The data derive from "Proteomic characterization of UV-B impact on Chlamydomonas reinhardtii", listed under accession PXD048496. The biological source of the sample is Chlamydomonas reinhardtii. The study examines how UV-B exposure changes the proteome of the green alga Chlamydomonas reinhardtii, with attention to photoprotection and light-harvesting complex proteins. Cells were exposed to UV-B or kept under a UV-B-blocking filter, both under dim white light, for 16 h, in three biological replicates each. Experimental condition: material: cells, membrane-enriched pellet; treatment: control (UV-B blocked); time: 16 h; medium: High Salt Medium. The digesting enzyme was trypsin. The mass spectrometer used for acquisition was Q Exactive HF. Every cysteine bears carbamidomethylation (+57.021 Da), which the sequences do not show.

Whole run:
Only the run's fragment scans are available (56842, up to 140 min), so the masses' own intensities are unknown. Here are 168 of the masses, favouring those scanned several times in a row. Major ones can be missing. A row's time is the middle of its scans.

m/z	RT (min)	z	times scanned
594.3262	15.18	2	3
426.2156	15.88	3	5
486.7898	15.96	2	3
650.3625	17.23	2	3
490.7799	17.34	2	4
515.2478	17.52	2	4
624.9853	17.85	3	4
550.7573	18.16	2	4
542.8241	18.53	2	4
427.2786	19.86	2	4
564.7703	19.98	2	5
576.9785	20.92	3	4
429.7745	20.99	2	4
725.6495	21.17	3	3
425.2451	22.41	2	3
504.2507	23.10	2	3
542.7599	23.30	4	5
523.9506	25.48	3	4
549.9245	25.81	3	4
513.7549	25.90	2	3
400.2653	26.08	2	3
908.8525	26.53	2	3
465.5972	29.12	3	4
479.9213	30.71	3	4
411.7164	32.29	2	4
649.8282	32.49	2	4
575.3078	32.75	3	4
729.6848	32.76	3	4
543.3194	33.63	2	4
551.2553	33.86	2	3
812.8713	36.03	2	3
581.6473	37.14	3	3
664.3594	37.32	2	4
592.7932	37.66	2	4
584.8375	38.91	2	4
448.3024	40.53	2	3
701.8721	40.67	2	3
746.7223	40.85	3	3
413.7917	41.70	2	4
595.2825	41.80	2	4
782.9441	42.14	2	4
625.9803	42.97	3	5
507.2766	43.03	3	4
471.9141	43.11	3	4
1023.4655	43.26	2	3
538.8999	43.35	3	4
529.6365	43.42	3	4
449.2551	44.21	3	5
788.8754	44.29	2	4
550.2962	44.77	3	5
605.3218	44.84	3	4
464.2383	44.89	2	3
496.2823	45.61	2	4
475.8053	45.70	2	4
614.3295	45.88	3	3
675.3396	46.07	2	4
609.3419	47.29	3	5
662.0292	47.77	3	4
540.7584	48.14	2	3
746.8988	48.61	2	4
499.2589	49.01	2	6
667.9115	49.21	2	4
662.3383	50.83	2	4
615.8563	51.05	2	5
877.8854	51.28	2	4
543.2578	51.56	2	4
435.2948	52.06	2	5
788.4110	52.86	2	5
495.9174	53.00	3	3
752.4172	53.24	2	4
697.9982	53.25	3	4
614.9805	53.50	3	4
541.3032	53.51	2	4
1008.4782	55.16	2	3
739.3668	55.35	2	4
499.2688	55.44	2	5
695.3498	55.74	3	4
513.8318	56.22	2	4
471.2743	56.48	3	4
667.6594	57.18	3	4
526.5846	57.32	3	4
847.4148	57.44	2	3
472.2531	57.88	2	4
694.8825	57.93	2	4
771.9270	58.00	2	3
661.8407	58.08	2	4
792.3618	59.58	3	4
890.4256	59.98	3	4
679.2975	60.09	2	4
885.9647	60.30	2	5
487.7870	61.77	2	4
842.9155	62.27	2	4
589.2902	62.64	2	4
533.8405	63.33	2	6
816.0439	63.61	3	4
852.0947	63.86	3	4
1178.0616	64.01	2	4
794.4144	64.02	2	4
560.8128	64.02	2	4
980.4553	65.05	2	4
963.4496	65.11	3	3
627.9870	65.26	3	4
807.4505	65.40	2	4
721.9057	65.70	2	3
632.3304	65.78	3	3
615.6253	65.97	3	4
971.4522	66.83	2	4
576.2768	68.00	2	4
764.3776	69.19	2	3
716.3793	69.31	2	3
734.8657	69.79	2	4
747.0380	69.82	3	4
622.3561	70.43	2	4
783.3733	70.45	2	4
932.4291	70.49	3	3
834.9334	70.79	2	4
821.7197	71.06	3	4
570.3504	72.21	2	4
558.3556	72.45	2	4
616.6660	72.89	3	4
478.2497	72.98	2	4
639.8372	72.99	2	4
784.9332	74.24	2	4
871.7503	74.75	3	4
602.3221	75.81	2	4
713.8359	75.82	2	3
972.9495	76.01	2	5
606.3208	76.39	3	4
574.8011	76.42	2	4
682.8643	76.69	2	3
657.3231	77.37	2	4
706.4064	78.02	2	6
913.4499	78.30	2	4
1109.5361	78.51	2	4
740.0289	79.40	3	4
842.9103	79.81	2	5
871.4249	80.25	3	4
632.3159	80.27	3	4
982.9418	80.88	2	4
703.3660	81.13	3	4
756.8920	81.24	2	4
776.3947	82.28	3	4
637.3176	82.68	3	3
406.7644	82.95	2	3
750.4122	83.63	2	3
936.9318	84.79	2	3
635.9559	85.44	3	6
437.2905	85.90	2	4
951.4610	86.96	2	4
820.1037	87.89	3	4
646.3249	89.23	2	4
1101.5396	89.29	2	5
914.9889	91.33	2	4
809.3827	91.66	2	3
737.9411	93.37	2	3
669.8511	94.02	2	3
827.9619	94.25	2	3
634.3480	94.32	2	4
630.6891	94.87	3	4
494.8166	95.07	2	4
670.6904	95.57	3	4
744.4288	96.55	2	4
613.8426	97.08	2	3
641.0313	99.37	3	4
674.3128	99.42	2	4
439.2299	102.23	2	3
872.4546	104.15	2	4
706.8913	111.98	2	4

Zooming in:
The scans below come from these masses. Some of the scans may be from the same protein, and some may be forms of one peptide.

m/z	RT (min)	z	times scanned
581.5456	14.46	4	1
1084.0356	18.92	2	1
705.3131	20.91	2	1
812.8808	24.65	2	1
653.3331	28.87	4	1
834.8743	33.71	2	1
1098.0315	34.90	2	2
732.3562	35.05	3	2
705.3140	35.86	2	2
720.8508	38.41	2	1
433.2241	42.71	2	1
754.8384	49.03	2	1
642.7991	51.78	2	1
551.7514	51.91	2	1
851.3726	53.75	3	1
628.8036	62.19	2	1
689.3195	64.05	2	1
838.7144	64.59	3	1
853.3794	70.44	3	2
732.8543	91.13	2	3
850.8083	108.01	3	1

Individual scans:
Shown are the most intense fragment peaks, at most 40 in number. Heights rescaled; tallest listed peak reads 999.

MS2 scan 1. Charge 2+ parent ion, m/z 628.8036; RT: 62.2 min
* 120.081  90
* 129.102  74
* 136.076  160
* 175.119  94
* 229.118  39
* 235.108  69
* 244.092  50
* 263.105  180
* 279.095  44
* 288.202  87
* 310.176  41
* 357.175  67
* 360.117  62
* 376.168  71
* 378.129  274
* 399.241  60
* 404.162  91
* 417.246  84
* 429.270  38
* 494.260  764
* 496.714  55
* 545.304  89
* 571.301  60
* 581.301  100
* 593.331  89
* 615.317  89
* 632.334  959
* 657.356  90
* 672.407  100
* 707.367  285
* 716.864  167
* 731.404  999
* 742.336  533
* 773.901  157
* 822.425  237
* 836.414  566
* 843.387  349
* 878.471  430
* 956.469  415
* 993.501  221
Candidate: CFIENVPSYK (confident, 99%)
Protein: Ferredoxin--NADP reductase, chloroplastic (PETH, P53991)
What each peak is: {"120.081": "immonium F", "129.102": "y1-H2O", "136.076": "immonium Y", "310.176": "y2", "357.175": "internal IEN", "494.260": "y4", "593.331": "y5", "707.367": "y6", "836.414": "y7"}

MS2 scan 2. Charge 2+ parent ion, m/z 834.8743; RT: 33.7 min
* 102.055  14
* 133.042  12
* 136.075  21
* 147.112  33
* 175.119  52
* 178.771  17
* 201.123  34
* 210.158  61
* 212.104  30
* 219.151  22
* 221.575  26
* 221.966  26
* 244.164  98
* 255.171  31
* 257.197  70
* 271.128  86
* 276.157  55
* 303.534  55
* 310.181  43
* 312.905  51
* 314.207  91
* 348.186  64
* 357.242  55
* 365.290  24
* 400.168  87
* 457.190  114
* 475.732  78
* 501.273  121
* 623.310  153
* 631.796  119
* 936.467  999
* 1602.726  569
Candidate: [Formyl]-LEEGEM[Oxidation]PLNTYSNK (tentative, 40%); other (tentative, 60%)
Protein: Ferredoxin--NADP reductase, chloroplastic (PETH, P53991), if the peptide is right
What each peak is: {"102.055": "immonium E", "136.075": "immonium Y", "147.112": "y1", "271.128": "b2", "348.186": "y3", "400.168": "b3", "457.190": "b4", "936.467": "y8"}

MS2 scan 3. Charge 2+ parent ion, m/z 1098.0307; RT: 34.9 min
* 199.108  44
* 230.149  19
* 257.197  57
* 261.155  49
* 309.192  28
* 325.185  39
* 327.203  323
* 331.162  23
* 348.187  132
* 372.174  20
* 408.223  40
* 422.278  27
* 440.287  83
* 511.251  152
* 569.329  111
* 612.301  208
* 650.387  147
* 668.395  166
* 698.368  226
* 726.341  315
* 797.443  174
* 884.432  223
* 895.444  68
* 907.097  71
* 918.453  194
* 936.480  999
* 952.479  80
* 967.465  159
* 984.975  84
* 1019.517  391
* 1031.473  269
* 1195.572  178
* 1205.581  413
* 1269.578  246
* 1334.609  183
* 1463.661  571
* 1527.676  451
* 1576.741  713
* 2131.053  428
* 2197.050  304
Candidate: [Formyl]-TVPTKLEEGEM[Oxidation]PLNTYSNK (leaning, 80%); other (doubtful, 20%)
Protein: Ferredoxin--NADP reductase, chloroplastic (PETH, P53991), if the peptide is right
What each peak is: {"261.155": "y2", "309.192": "internal PTK-H2O", "325.185": "internal PLN", "327.203": "internal PTK", "331.162": "y3-NH3", "348.187": "y3", "372.174": "internal LEE", "440.287": "internal PTKL", "511.251": "y4", "569.329": "internal PTKLE", "612.301": "y5", "650.387": "b6-H2O", "668.395": "b6", "698.368": "internal PTKLEE", "726.341": "y6", "797.443": "b7", "936.480": "y8", "1019.517": "y9-CH4SO", "1205.581": "y11-CH4SO", "1269.578": "y11", "1463.661": "y13-CH4SO", "1527.676": "y13", "1576.741": "y14-CH4SO"}

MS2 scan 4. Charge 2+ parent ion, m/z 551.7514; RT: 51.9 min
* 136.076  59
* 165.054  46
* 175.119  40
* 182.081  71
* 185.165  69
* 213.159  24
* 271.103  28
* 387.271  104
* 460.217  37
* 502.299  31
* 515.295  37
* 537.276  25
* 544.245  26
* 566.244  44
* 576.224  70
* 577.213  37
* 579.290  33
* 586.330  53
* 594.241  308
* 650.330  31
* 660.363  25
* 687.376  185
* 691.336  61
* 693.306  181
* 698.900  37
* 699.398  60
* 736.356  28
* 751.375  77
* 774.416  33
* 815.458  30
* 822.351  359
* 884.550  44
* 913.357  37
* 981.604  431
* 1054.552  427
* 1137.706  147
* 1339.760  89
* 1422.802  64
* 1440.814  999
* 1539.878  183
Candidate: [Formyl]-NQWHVEVY (fairly confident, 90%)
Protein: Ferredoxin--NADP reductase, chloroplastic (PETH, P53991)
What each peak is: {"136.076": "immonium Y", "182.081": "y1", "271.103": "b2", "566.244": "a4", "577.213": "b4-NH3", "594.241": "b4", "693.306": "b5", "822.351": "b6"}

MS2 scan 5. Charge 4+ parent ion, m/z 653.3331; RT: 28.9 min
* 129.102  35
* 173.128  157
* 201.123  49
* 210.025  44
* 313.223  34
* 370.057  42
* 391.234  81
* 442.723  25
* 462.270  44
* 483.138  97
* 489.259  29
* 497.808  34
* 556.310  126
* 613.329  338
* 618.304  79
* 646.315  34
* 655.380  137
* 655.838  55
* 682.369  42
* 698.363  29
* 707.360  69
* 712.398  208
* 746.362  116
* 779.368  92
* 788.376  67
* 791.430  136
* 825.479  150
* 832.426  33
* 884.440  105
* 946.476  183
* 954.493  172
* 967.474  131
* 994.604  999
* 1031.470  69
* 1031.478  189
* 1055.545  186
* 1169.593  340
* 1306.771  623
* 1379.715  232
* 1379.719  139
Candidate: TVPTKLEEGEM[Oxidation]PLNTYSNKAPFK (fairly confident, 90%)
Protein: Ferredoxin--NADP reductase, chloroplastic (PETH, P53991)
What each peak is: {"129.102": "y1-H2O", "173.128": "a2", "201.123": "b2", "391.234": "y3", "462.270": "y4", "791.430": "y7", "954.493": "y8", "1055.545": "y9", "1169.593": "y10", "1379.719": "y12"}

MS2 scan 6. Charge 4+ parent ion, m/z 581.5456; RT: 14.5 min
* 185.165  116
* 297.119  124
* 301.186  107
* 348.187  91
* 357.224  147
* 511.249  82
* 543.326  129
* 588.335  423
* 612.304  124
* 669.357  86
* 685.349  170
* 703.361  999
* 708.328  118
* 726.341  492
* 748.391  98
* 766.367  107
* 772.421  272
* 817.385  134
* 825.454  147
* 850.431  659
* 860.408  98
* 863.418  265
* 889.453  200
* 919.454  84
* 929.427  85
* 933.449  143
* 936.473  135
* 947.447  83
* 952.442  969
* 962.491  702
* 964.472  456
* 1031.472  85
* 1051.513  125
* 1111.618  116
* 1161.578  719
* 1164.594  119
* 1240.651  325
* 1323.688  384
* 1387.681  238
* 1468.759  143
Candidate: RTVPTKLEEGEM[Oxidation]PLNTYSNK (fairly confident, 90%)
Protein: Ferredoxin--NADP reductase, chloroplastic (PETH, P53991)
What each peak is: {"348.187": "y3", "357.224": "b3", "511.249": "y4", "612.304": "y5", "685.349": "b12-H2O^2+", "708.328": "y6-H2O", "726.341": "y6", "919.454": "y8-NH3", "936.473": "y8", "1111.618": "b10", "1240.651": "b11", "1323.688": "b12-CH4SO", "1387.681": "b12"}

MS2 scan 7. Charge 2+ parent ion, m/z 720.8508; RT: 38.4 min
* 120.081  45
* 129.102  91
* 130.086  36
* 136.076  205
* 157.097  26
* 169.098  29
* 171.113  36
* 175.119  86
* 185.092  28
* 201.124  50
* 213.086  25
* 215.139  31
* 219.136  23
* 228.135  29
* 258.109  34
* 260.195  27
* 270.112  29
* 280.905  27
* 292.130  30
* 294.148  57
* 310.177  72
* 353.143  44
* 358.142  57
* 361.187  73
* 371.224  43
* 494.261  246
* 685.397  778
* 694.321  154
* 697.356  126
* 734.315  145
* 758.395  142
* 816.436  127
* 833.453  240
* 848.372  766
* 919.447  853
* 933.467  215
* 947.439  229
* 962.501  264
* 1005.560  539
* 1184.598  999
Candidate: [Formyl]-RCFIENVPSYK (doubtful, 25%); other (leaning, 75%)
Protein: Ferredoxin--NADP reductase, chloroplastic (PETH, P53991), if the peptide is right
What each peak is: {"120.081": "immonium F", "129.102": "y1-H2O", "130.086": "y1-NH3", "136.076": "immonium Y", "310.177": "y2", "494.261": "y4", "848.372": "b6", "919.447": "a7", "947.439": "b7"}

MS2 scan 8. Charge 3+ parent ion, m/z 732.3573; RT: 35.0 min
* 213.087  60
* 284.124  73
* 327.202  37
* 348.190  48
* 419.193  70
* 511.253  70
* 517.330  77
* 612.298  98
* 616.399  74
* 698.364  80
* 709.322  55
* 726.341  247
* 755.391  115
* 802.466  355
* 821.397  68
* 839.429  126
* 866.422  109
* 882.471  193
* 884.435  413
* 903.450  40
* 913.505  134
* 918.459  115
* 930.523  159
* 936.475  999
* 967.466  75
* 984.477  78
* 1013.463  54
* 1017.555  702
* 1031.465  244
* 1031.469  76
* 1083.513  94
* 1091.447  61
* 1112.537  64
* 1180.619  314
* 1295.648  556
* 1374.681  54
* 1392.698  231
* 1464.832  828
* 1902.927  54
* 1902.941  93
Candidate: [Formyl]-TVPTKLEEGEM[Oxidation]PLNTYSNK (doubtful, 30%); other (leaning, 70%)
Protein: Ferredoxin--NADP reductase, chloroplastic (PETH, P53991), if the peptide is right
What each peak is: {"327.202": "internal PTK", "348.190": "y3", "511.253": "y4", "612.298": "y5", "709.322": "y6-NH3", "726.341": "y6", "839.429": "y7", "918.459": "y8-H2O", "936.475": "y8", "1083.513": "y9", "1112.537": "b10", "1902.941": "y17-CH4SO"}

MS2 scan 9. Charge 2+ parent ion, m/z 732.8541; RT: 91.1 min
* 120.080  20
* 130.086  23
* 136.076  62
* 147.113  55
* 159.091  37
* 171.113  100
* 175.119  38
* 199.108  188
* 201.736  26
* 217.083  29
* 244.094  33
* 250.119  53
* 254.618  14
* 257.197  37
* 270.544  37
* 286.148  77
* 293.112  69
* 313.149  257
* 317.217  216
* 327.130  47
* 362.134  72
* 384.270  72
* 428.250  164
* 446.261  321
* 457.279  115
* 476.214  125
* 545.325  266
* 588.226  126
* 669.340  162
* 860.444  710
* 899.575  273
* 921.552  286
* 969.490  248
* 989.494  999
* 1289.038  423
Candidate: [Formyl]-GLNYEEWVEGLK (fairly confident, 85%); other (doubtful, 15%)
Protein: Ferredoxin--NADP reductase, chloroplastic (PETH, P53991)
What each peak is: {"130.086": "y1-NH3", "136.076": "immonium Y", "147.113": "y1", "159.091": "immonium W", "171.113": "a2", "199.108": "b2", "293.112": "internal YE", "313.149": "b3", "317.217": "y3", "428.250": "y4-H2O", "446.261": "y4", "476.214": "b4", "545.325": "y5", "588.226": "b5-NH3", "860.444": "y7", "989.494": "y8"}

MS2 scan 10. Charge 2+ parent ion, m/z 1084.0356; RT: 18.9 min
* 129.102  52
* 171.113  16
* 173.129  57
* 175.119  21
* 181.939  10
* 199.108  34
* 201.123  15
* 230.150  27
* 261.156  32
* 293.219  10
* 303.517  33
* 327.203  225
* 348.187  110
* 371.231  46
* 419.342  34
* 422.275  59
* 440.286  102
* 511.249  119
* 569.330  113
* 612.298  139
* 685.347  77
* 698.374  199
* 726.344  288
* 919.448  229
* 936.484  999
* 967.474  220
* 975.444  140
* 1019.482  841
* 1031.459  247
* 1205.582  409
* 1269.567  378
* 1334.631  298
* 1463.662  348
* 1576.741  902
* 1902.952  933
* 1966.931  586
Compared with scan 6, the neutral mass is about 156.10 Da lighter. Recurring here: that scan's y3, y4, y5, y6 and y8. Moved by the same mass: scan 6's b3 to 201.123 (b2 here).
Candidate: TVPTKLEEGEM[Oxidation]PLNTYSNK (fairly confident, 90%)
Protein: Ferredoxin--NADP reductase, chloroplastic (PETH, P53991)
What each peak is: {"129.102": "y1-H2O", "173.129": "a2", "201.123": "b2", "261.156": "y2", "327.203": "internal PTK", "348.187": "y3", "371.231": "internal KLE", "440.286": "internal PTKL", "511.249": "y4", "569.330": "internal PTKLE", "612.298": "y5", "698.374": "internal PTKLEE", "726.344": "y6", "919.448": "y8-NH3", "936.484": "y8", "975.444": "y17-NH3^2+", "1205.582": "y11-CH4SO", "1269.567": "y11", "1463.662": "y13-CH4SO", "1576.741": "y14-CH4SO", "1902.952": "y17-CH4SO", "1966.931": "y17"}

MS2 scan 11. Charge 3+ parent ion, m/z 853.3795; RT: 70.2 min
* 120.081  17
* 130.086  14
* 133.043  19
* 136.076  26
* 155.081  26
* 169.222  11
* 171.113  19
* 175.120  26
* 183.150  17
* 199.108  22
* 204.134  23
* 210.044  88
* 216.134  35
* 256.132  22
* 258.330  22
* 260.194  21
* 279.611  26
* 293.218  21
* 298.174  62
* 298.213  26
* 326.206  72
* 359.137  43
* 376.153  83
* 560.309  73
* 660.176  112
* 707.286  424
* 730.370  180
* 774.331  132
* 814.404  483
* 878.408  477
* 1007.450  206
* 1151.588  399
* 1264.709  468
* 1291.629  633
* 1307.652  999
Candidate: [Formyl]-GLCSNFLCDATPGTEISM[Oxidation]TGPTGK (tentative, 40%); other (tentative, 60%)
Protein: Ferredoxin--NADP reductase, chloroplastic (PETH, P53991), if the peptide is right
What each peak is: {"120.081": "immonium F", "130.086": "y1-NH3", "133.043": "immonium C(cam)", "171.113": "a2", "199.108": "b2", "204.134": "y2", "256.132": "internal TPG", "359.137": "b3", "560.309": "y6", "707.286": "b6", "1291.629": "y13"}

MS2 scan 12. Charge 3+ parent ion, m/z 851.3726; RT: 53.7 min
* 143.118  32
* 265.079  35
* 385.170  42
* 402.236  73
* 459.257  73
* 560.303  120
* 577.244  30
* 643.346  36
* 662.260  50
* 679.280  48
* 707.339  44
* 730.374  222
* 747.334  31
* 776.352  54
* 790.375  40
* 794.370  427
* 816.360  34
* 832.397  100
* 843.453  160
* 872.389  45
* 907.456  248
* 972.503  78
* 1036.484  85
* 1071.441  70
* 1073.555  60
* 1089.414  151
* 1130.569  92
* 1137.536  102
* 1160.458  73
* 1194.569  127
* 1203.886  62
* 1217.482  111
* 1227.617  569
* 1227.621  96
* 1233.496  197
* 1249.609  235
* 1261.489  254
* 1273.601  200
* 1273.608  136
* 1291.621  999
Candidate: GLCSNFLCDATPGTEISM[Oxidation]TGPTGK + a sodium ion in place of a proton (+21.982 Da) (site open) (fairly confident, 90%)
Protein: Ferredoxin--NADP reductase, chloroplastic (PETH, P53991)
What each peak is: {"143.118": "a2", "385.170": "internal PGTE", "402.236": "y4", "459.257": "y5", "560.303": "y6", "662.260": "b6-NH3", "679.280": "b6", "707.339": "y7", "730.374": "y8-CH4SO", "776.352": "y8-H2O", "794.370": "y8", "843.453": "y9-CH4SO", "907.456": "y9", "972.503": "y10-CH4SO", "1036.484": "y10", "1089.414": "b9", "1130.569": "y12-CH4SO", "1137.536": "y11", "1160.458": "b10", "1194.569": "y12", "1227.621": "y13-CH4SO", "1233.496": "a11", "1261.489": "b11", "1273.608": "y13-H2O", "1291.621": "y13"}

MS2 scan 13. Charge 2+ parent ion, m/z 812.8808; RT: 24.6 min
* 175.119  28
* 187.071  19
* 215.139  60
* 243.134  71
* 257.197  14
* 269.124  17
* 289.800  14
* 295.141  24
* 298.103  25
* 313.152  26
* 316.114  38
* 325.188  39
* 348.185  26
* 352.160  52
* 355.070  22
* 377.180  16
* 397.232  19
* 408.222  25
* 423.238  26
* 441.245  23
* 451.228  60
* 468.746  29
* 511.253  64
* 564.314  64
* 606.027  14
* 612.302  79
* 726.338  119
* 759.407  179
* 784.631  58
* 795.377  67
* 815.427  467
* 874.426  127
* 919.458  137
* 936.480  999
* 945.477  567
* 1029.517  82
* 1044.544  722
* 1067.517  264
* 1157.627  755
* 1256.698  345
Relative to scan 10, this peptide measures about 542.31 Da lighter. Recurring here: that scan's y3, y4, y5, y6 and y8.
Candidate: LEEGEMPLNTYSNK (confident, 99%)
Protein: Ferredoxin--NADP reductase, chloroplastic (PETH, P53991)
What each peak is: {"215.139": "a2", "243.134": "b2", "298.103": "internal EEG-H2O", "316.114": "internal EEG", "325.188": "internal PLN", "348.185": "y3", "468.746": "y8^2+", "511.253": "y4", "612.302": "y5", "726.338": "y6", "919.458": "y8-NH3", "936.480": "y8", "1067.517": "y9"}

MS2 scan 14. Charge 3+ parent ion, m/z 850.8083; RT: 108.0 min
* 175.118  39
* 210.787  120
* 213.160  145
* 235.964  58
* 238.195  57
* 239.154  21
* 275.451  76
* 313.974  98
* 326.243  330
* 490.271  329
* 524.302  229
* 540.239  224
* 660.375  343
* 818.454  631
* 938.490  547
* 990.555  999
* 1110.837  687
Candidate: VLLLPADANAPLICVATGTGIAPFR (fairly confident, 90%)
Protein: Ferredoxin--NADP reductase, chloroplastic (PETH, P53991)
What each peak is: {"175.118": "y1", "213.160": "b2", "326.243": "b3", "490.271": "y4", "540.239": "internal PADANA", "660.375": "y6", "818.454": "y8", "990.555": "y10"}

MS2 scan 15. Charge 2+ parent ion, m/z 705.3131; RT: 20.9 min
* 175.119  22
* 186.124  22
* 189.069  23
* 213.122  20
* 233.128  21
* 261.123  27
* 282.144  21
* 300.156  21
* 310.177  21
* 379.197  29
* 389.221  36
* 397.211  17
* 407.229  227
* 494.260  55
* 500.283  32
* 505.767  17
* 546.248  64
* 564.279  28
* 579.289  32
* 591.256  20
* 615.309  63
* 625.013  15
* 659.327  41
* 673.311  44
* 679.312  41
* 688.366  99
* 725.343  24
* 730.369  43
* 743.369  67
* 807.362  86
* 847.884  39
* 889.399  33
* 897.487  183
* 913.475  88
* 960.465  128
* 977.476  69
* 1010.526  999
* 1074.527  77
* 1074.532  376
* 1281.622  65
Candidate: GMM[Oxidation]PGIQDM[Oxidation]LER (fairly confident, 85%); other (doubtful, 15%)
Protein: Ferredoxin--NADP reductase, chloroplastic (PETH, P53991)
What each peak is: {"175.119": "y1", "189.069": "b2", "500.283": "y4-CH4SO", "564.279": "y4", "615.309": "y5-CH4SO", "673.311": "precursor-CH4SO^2+", "679.312": "y5", "743.369": "y6-CH4SO", "807.362": "y6", "913.475": "y8-CH4SO", "977.476": "y8", "1010.526": "y9-CH4SO", "1074.527": "y9"}

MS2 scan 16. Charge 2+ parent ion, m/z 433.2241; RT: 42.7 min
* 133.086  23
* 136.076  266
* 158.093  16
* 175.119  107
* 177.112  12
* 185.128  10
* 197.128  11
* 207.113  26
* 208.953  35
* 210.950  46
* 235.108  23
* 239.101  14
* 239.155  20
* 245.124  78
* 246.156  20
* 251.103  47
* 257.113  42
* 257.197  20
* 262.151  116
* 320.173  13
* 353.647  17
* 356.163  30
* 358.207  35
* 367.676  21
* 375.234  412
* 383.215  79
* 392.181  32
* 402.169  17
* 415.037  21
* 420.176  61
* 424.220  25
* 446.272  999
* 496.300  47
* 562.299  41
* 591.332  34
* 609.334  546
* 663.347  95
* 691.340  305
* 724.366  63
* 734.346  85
Candidate: [Formyl]-LDYALSR (fairly confident, 90%)
Protein: Ferredoxin--NADP reductase, chloroplastic (PETH, P53991)
What each peak is: {"136.076": "immonium Y", "158.093": "y1-NH3", "175.119": "y1", "185.128": "internal AL", "207.113": "internal YA-CO", "235.108": "internal YA", "239.101": "b2-H2O", "245.124": "y2-NH3", "257.113": "b2", "262.151": "y2", "358.207": "y3-NH3", "375.234": "y3", "392.181": "a3", "402.169": "b3-H2O", "420.176": "b3", "424.220": "precursor-H2O^2+", "446.272": "y4", "609.334": "y5", "724.366": "y6"}

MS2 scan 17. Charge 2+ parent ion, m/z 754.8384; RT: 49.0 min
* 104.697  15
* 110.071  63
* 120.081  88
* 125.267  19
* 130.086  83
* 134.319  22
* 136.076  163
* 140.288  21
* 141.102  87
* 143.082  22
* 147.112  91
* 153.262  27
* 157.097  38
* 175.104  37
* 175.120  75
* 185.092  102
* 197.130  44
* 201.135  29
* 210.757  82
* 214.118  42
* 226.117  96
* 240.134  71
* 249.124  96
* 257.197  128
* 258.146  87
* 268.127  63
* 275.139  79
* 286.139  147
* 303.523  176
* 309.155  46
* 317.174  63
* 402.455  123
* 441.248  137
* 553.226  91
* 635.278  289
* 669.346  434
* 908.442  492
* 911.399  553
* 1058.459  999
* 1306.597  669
Candidate: TTTFFEFCQAEK (fairly confident, 90%)
Protein: ATP-dependent RNA helicase (CHLRE_07g314900v5, A0A2K3DIM4)
What each peak is: {"120.081": "immonium F", "130.086": "y1-NH3", "147.112": "y1", "175.104": "a2", "185.092": "b2-H2O", "249.124": "internal TF", "258.146": "y2-H2O", "286.139": "b3-H2O", "635.278": "y5", "911.399": "y7", "1058.459": "y8", "1306.597": "y10"}

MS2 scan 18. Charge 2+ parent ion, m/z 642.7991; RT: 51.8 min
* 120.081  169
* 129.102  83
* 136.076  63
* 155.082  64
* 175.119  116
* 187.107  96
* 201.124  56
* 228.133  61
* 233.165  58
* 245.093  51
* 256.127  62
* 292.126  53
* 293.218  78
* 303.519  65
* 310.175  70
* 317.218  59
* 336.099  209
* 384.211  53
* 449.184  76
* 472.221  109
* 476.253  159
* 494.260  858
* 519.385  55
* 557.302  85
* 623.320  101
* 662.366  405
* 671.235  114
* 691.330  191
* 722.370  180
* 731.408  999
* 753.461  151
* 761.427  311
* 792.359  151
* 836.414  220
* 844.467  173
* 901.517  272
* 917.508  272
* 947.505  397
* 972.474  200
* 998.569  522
Candidate: [Formyl]-CFIENVPSYK (tentative, 40%); other (tentative, 60%)
Protein: Ferredoxin--NADP reductase, chloroplastic (PETH, P53991), if the peptide is right
What each peak is: {"120.081": "immonium F", "129.102": "y1-H2O", "136.076": "immonium Y", "310.175": "y2", "336.099": "b2", "449.184": "b3", "476.253": "y4-H2O", "494.260": "y4", "836.414": "y7"}

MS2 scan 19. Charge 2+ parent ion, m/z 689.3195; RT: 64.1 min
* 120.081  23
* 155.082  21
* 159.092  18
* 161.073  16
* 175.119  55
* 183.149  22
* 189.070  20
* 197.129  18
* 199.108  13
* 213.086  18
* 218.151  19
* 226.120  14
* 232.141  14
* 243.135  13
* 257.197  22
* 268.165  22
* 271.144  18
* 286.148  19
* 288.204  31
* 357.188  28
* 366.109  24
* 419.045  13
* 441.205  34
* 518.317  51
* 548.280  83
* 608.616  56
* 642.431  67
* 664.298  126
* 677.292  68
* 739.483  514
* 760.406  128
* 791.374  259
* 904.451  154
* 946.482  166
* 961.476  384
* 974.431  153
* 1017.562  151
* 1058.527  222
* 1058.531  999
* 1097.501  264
Candidate: GMMPGIQDMLER (confident, 99%)
Protein: Ferredoxin--NADP reductase, chloroplastic (PETH, P53991)
What each peak is: {"155.082": "internal PG", "161.073": "a2", "175.119": "y1", "189.070": "b2", "243.135": "internal LE", "268.165": "internal PGI", "286.148": "y2-H2O", "548.280": "y4", "791.374": "y6", "904.451": "y7", "961.476": "y8", "1058.531": "y9"}

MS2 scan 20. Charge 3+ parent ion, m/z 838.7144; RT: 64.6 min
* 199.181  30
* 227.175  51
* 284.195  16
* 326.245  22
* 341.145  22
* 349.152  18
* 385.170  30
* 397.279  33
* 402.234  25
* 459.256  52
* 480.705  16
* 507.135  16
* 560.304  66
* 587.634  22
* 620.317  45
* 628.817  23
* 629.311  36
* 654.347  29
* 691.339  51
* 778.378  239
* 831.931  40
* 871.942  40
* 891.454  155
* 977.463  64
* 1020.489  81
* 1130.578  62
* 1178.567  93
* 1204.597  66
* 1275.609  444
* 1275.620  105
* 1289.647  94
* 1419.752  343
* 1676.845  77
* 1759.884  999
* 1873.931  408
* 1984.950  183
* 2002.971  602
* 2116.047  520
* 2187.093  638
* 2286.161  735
Relative to scan 12, the neutral mass is about 37.97 Da lighter. Shared peaks include that scan's y4, y5 and y6.
Candidate: GLCSNFLCDATPGTEISMTGPTGK (fairly confident, 90%)
Protein: Ferredoxin--NADP reductase, chloroplastic (PETH, P53991)
What each peak is: {"402.234": "y4", "459.256": "y5", "560.304": "y6", "629.311": "y13-H2O^2+", "691.339": "y7", "778.378": "y8", "891.454": "y9", "1020.489": "y10", "1178.567": "y12", "1275.620": "y13"}
Apparently also in the isolation window: IIVAIENPQDICVLSARPYGQR, charge 3, m/z 838.12; its peaks: b2 227.175, b3 326.245, b4 397.279, y5 620.317, y12 1419.752, y15 1759.884, y16 1873.931, y17 2002.971, y18 2116.047, y19 2187.093, y20 2286.161

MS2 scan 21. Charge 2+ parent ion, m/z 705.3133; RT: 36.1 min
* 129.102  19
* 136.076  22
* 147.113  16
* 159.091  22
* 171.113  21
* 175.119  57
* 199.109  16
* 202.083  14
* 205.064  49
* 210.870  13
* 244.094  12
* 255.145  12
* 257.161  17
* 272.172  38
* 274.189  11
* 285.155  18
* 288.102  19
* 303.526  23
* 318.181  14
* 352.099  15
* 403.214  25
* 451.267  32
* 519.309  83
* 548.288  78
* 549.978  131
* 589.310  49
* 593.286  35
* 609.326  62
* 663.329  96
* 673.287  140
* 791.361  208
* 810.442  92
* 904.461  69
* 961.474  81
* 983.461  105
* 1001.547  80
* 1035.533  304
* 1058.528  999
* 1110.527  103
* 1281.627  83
Relative to scan 19, this peptide measures about 31.99 Da heavier. The peaks in common include scan 19's y1, y4, y6, y7, y8 and y9.
Candidate: GM[Oxidation]M[Oxidation]PGIQDMLER (confident, 99%)
Protein: Ferredoxin--NADP reductase, chloroplastic (PETH, P53991)
What each peak is: {"171.113": "internal GI", "175.119": "y1", "205.064": "b2", "244.094": "internal QD", "288.102": "b3-CH4SO", "352.099": "b3", "548.288": "y4", "791.361": "y6", "904.461": "y7", "961.474": "y8", "1058.528": "y9"}

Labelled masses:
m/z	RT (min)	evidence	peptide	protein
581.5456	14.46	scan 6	RTVPTKLEEGEM[Oxidation]PLNTYSNK	PETH
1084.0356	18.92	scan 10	TVPTKLEEGEM[Oxidation]PLNTYSNK	PETH
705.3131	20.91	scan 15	GMM[Oxidation]PGIQDM[Oxidation]LER	PETH
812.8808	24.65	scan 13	LEEGEMPLNTYSNK	PETH
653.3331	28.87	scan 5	TVPTKLEEGEM[Oxidation]PLNTYSNKAPFK	PETH
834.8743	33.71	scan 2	[Formyl]-LEEGEM[Oxidation]PLNTYSNK (only a guess)	PETH, if the peptide is right
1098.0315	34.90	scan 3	[Formyl]-TVPTKLEEGEM[Oxidation]PLNTYSNK (uncertain)	PETH, if the peptide is right
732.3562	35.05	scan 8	[Formyl]-TVPTKLEEGEM[Oxidation]PLNTYSNK (only a guess)	PETH, if the peptide is right
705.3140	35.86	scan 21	GM[Oxidation]M[Oxidation]PGIQDMLER	PETH
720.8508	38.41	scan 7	[Formyl]-RCFIENVPSYK (only a guess)	PETH, if the peptide is right
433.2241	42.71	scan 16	[Formyl]-LDYALSR	PETH
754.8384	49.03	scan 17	TTTFFEFCQAEK	ATP-dependent RNA helicase (A0A2K3DIM4)
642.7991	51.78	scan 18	[Formyl]-CFIENVPSYK (only a guess)	PETH, if the peptide is right
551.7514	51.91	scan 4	[Formyl]-NQWHVEVY	PETH
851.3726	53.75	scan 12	GLCSNFLCDATPGTEISM[Oxidation]TGPTGK, carrying a sodium ion in place of a proton (+21.982 Da) at an undetermined site	PETH
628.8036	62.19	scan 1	CFIENVPSYK	PETH
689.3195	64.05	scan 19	GMMPGIQDMLER	PETH
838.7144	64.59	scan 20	GLCSNFLCDATPGTEISMTGPTGK	PETH
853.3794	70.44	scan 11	[Formyl]-GLCSNFLCDATPGTEISM[Oxidation]TGPTGK (only a guess)	PETH, if the peptide is right
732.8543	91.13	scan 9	[Formyl]-GLNYEEWVEGLK	PETH
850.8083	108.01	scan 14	VLLLPADANAPLICVATGTGIAPFR	PETH

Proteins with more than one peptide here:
- Scans 1, 4, 5, 6, 9, 10, 12, 13, 14, 15, 16, 19, 20 and 21: 11 peptides of Ferredoxin--NADP reductase, chloroplastic (PETH, P53991). These scans cover residues 50-73, 171-219, 225-234, 270-276, 316-327, 333-344 and 347-354 of its 354 residues. Scans 2, 3, 7, 8, 11 and 18 may belong here too.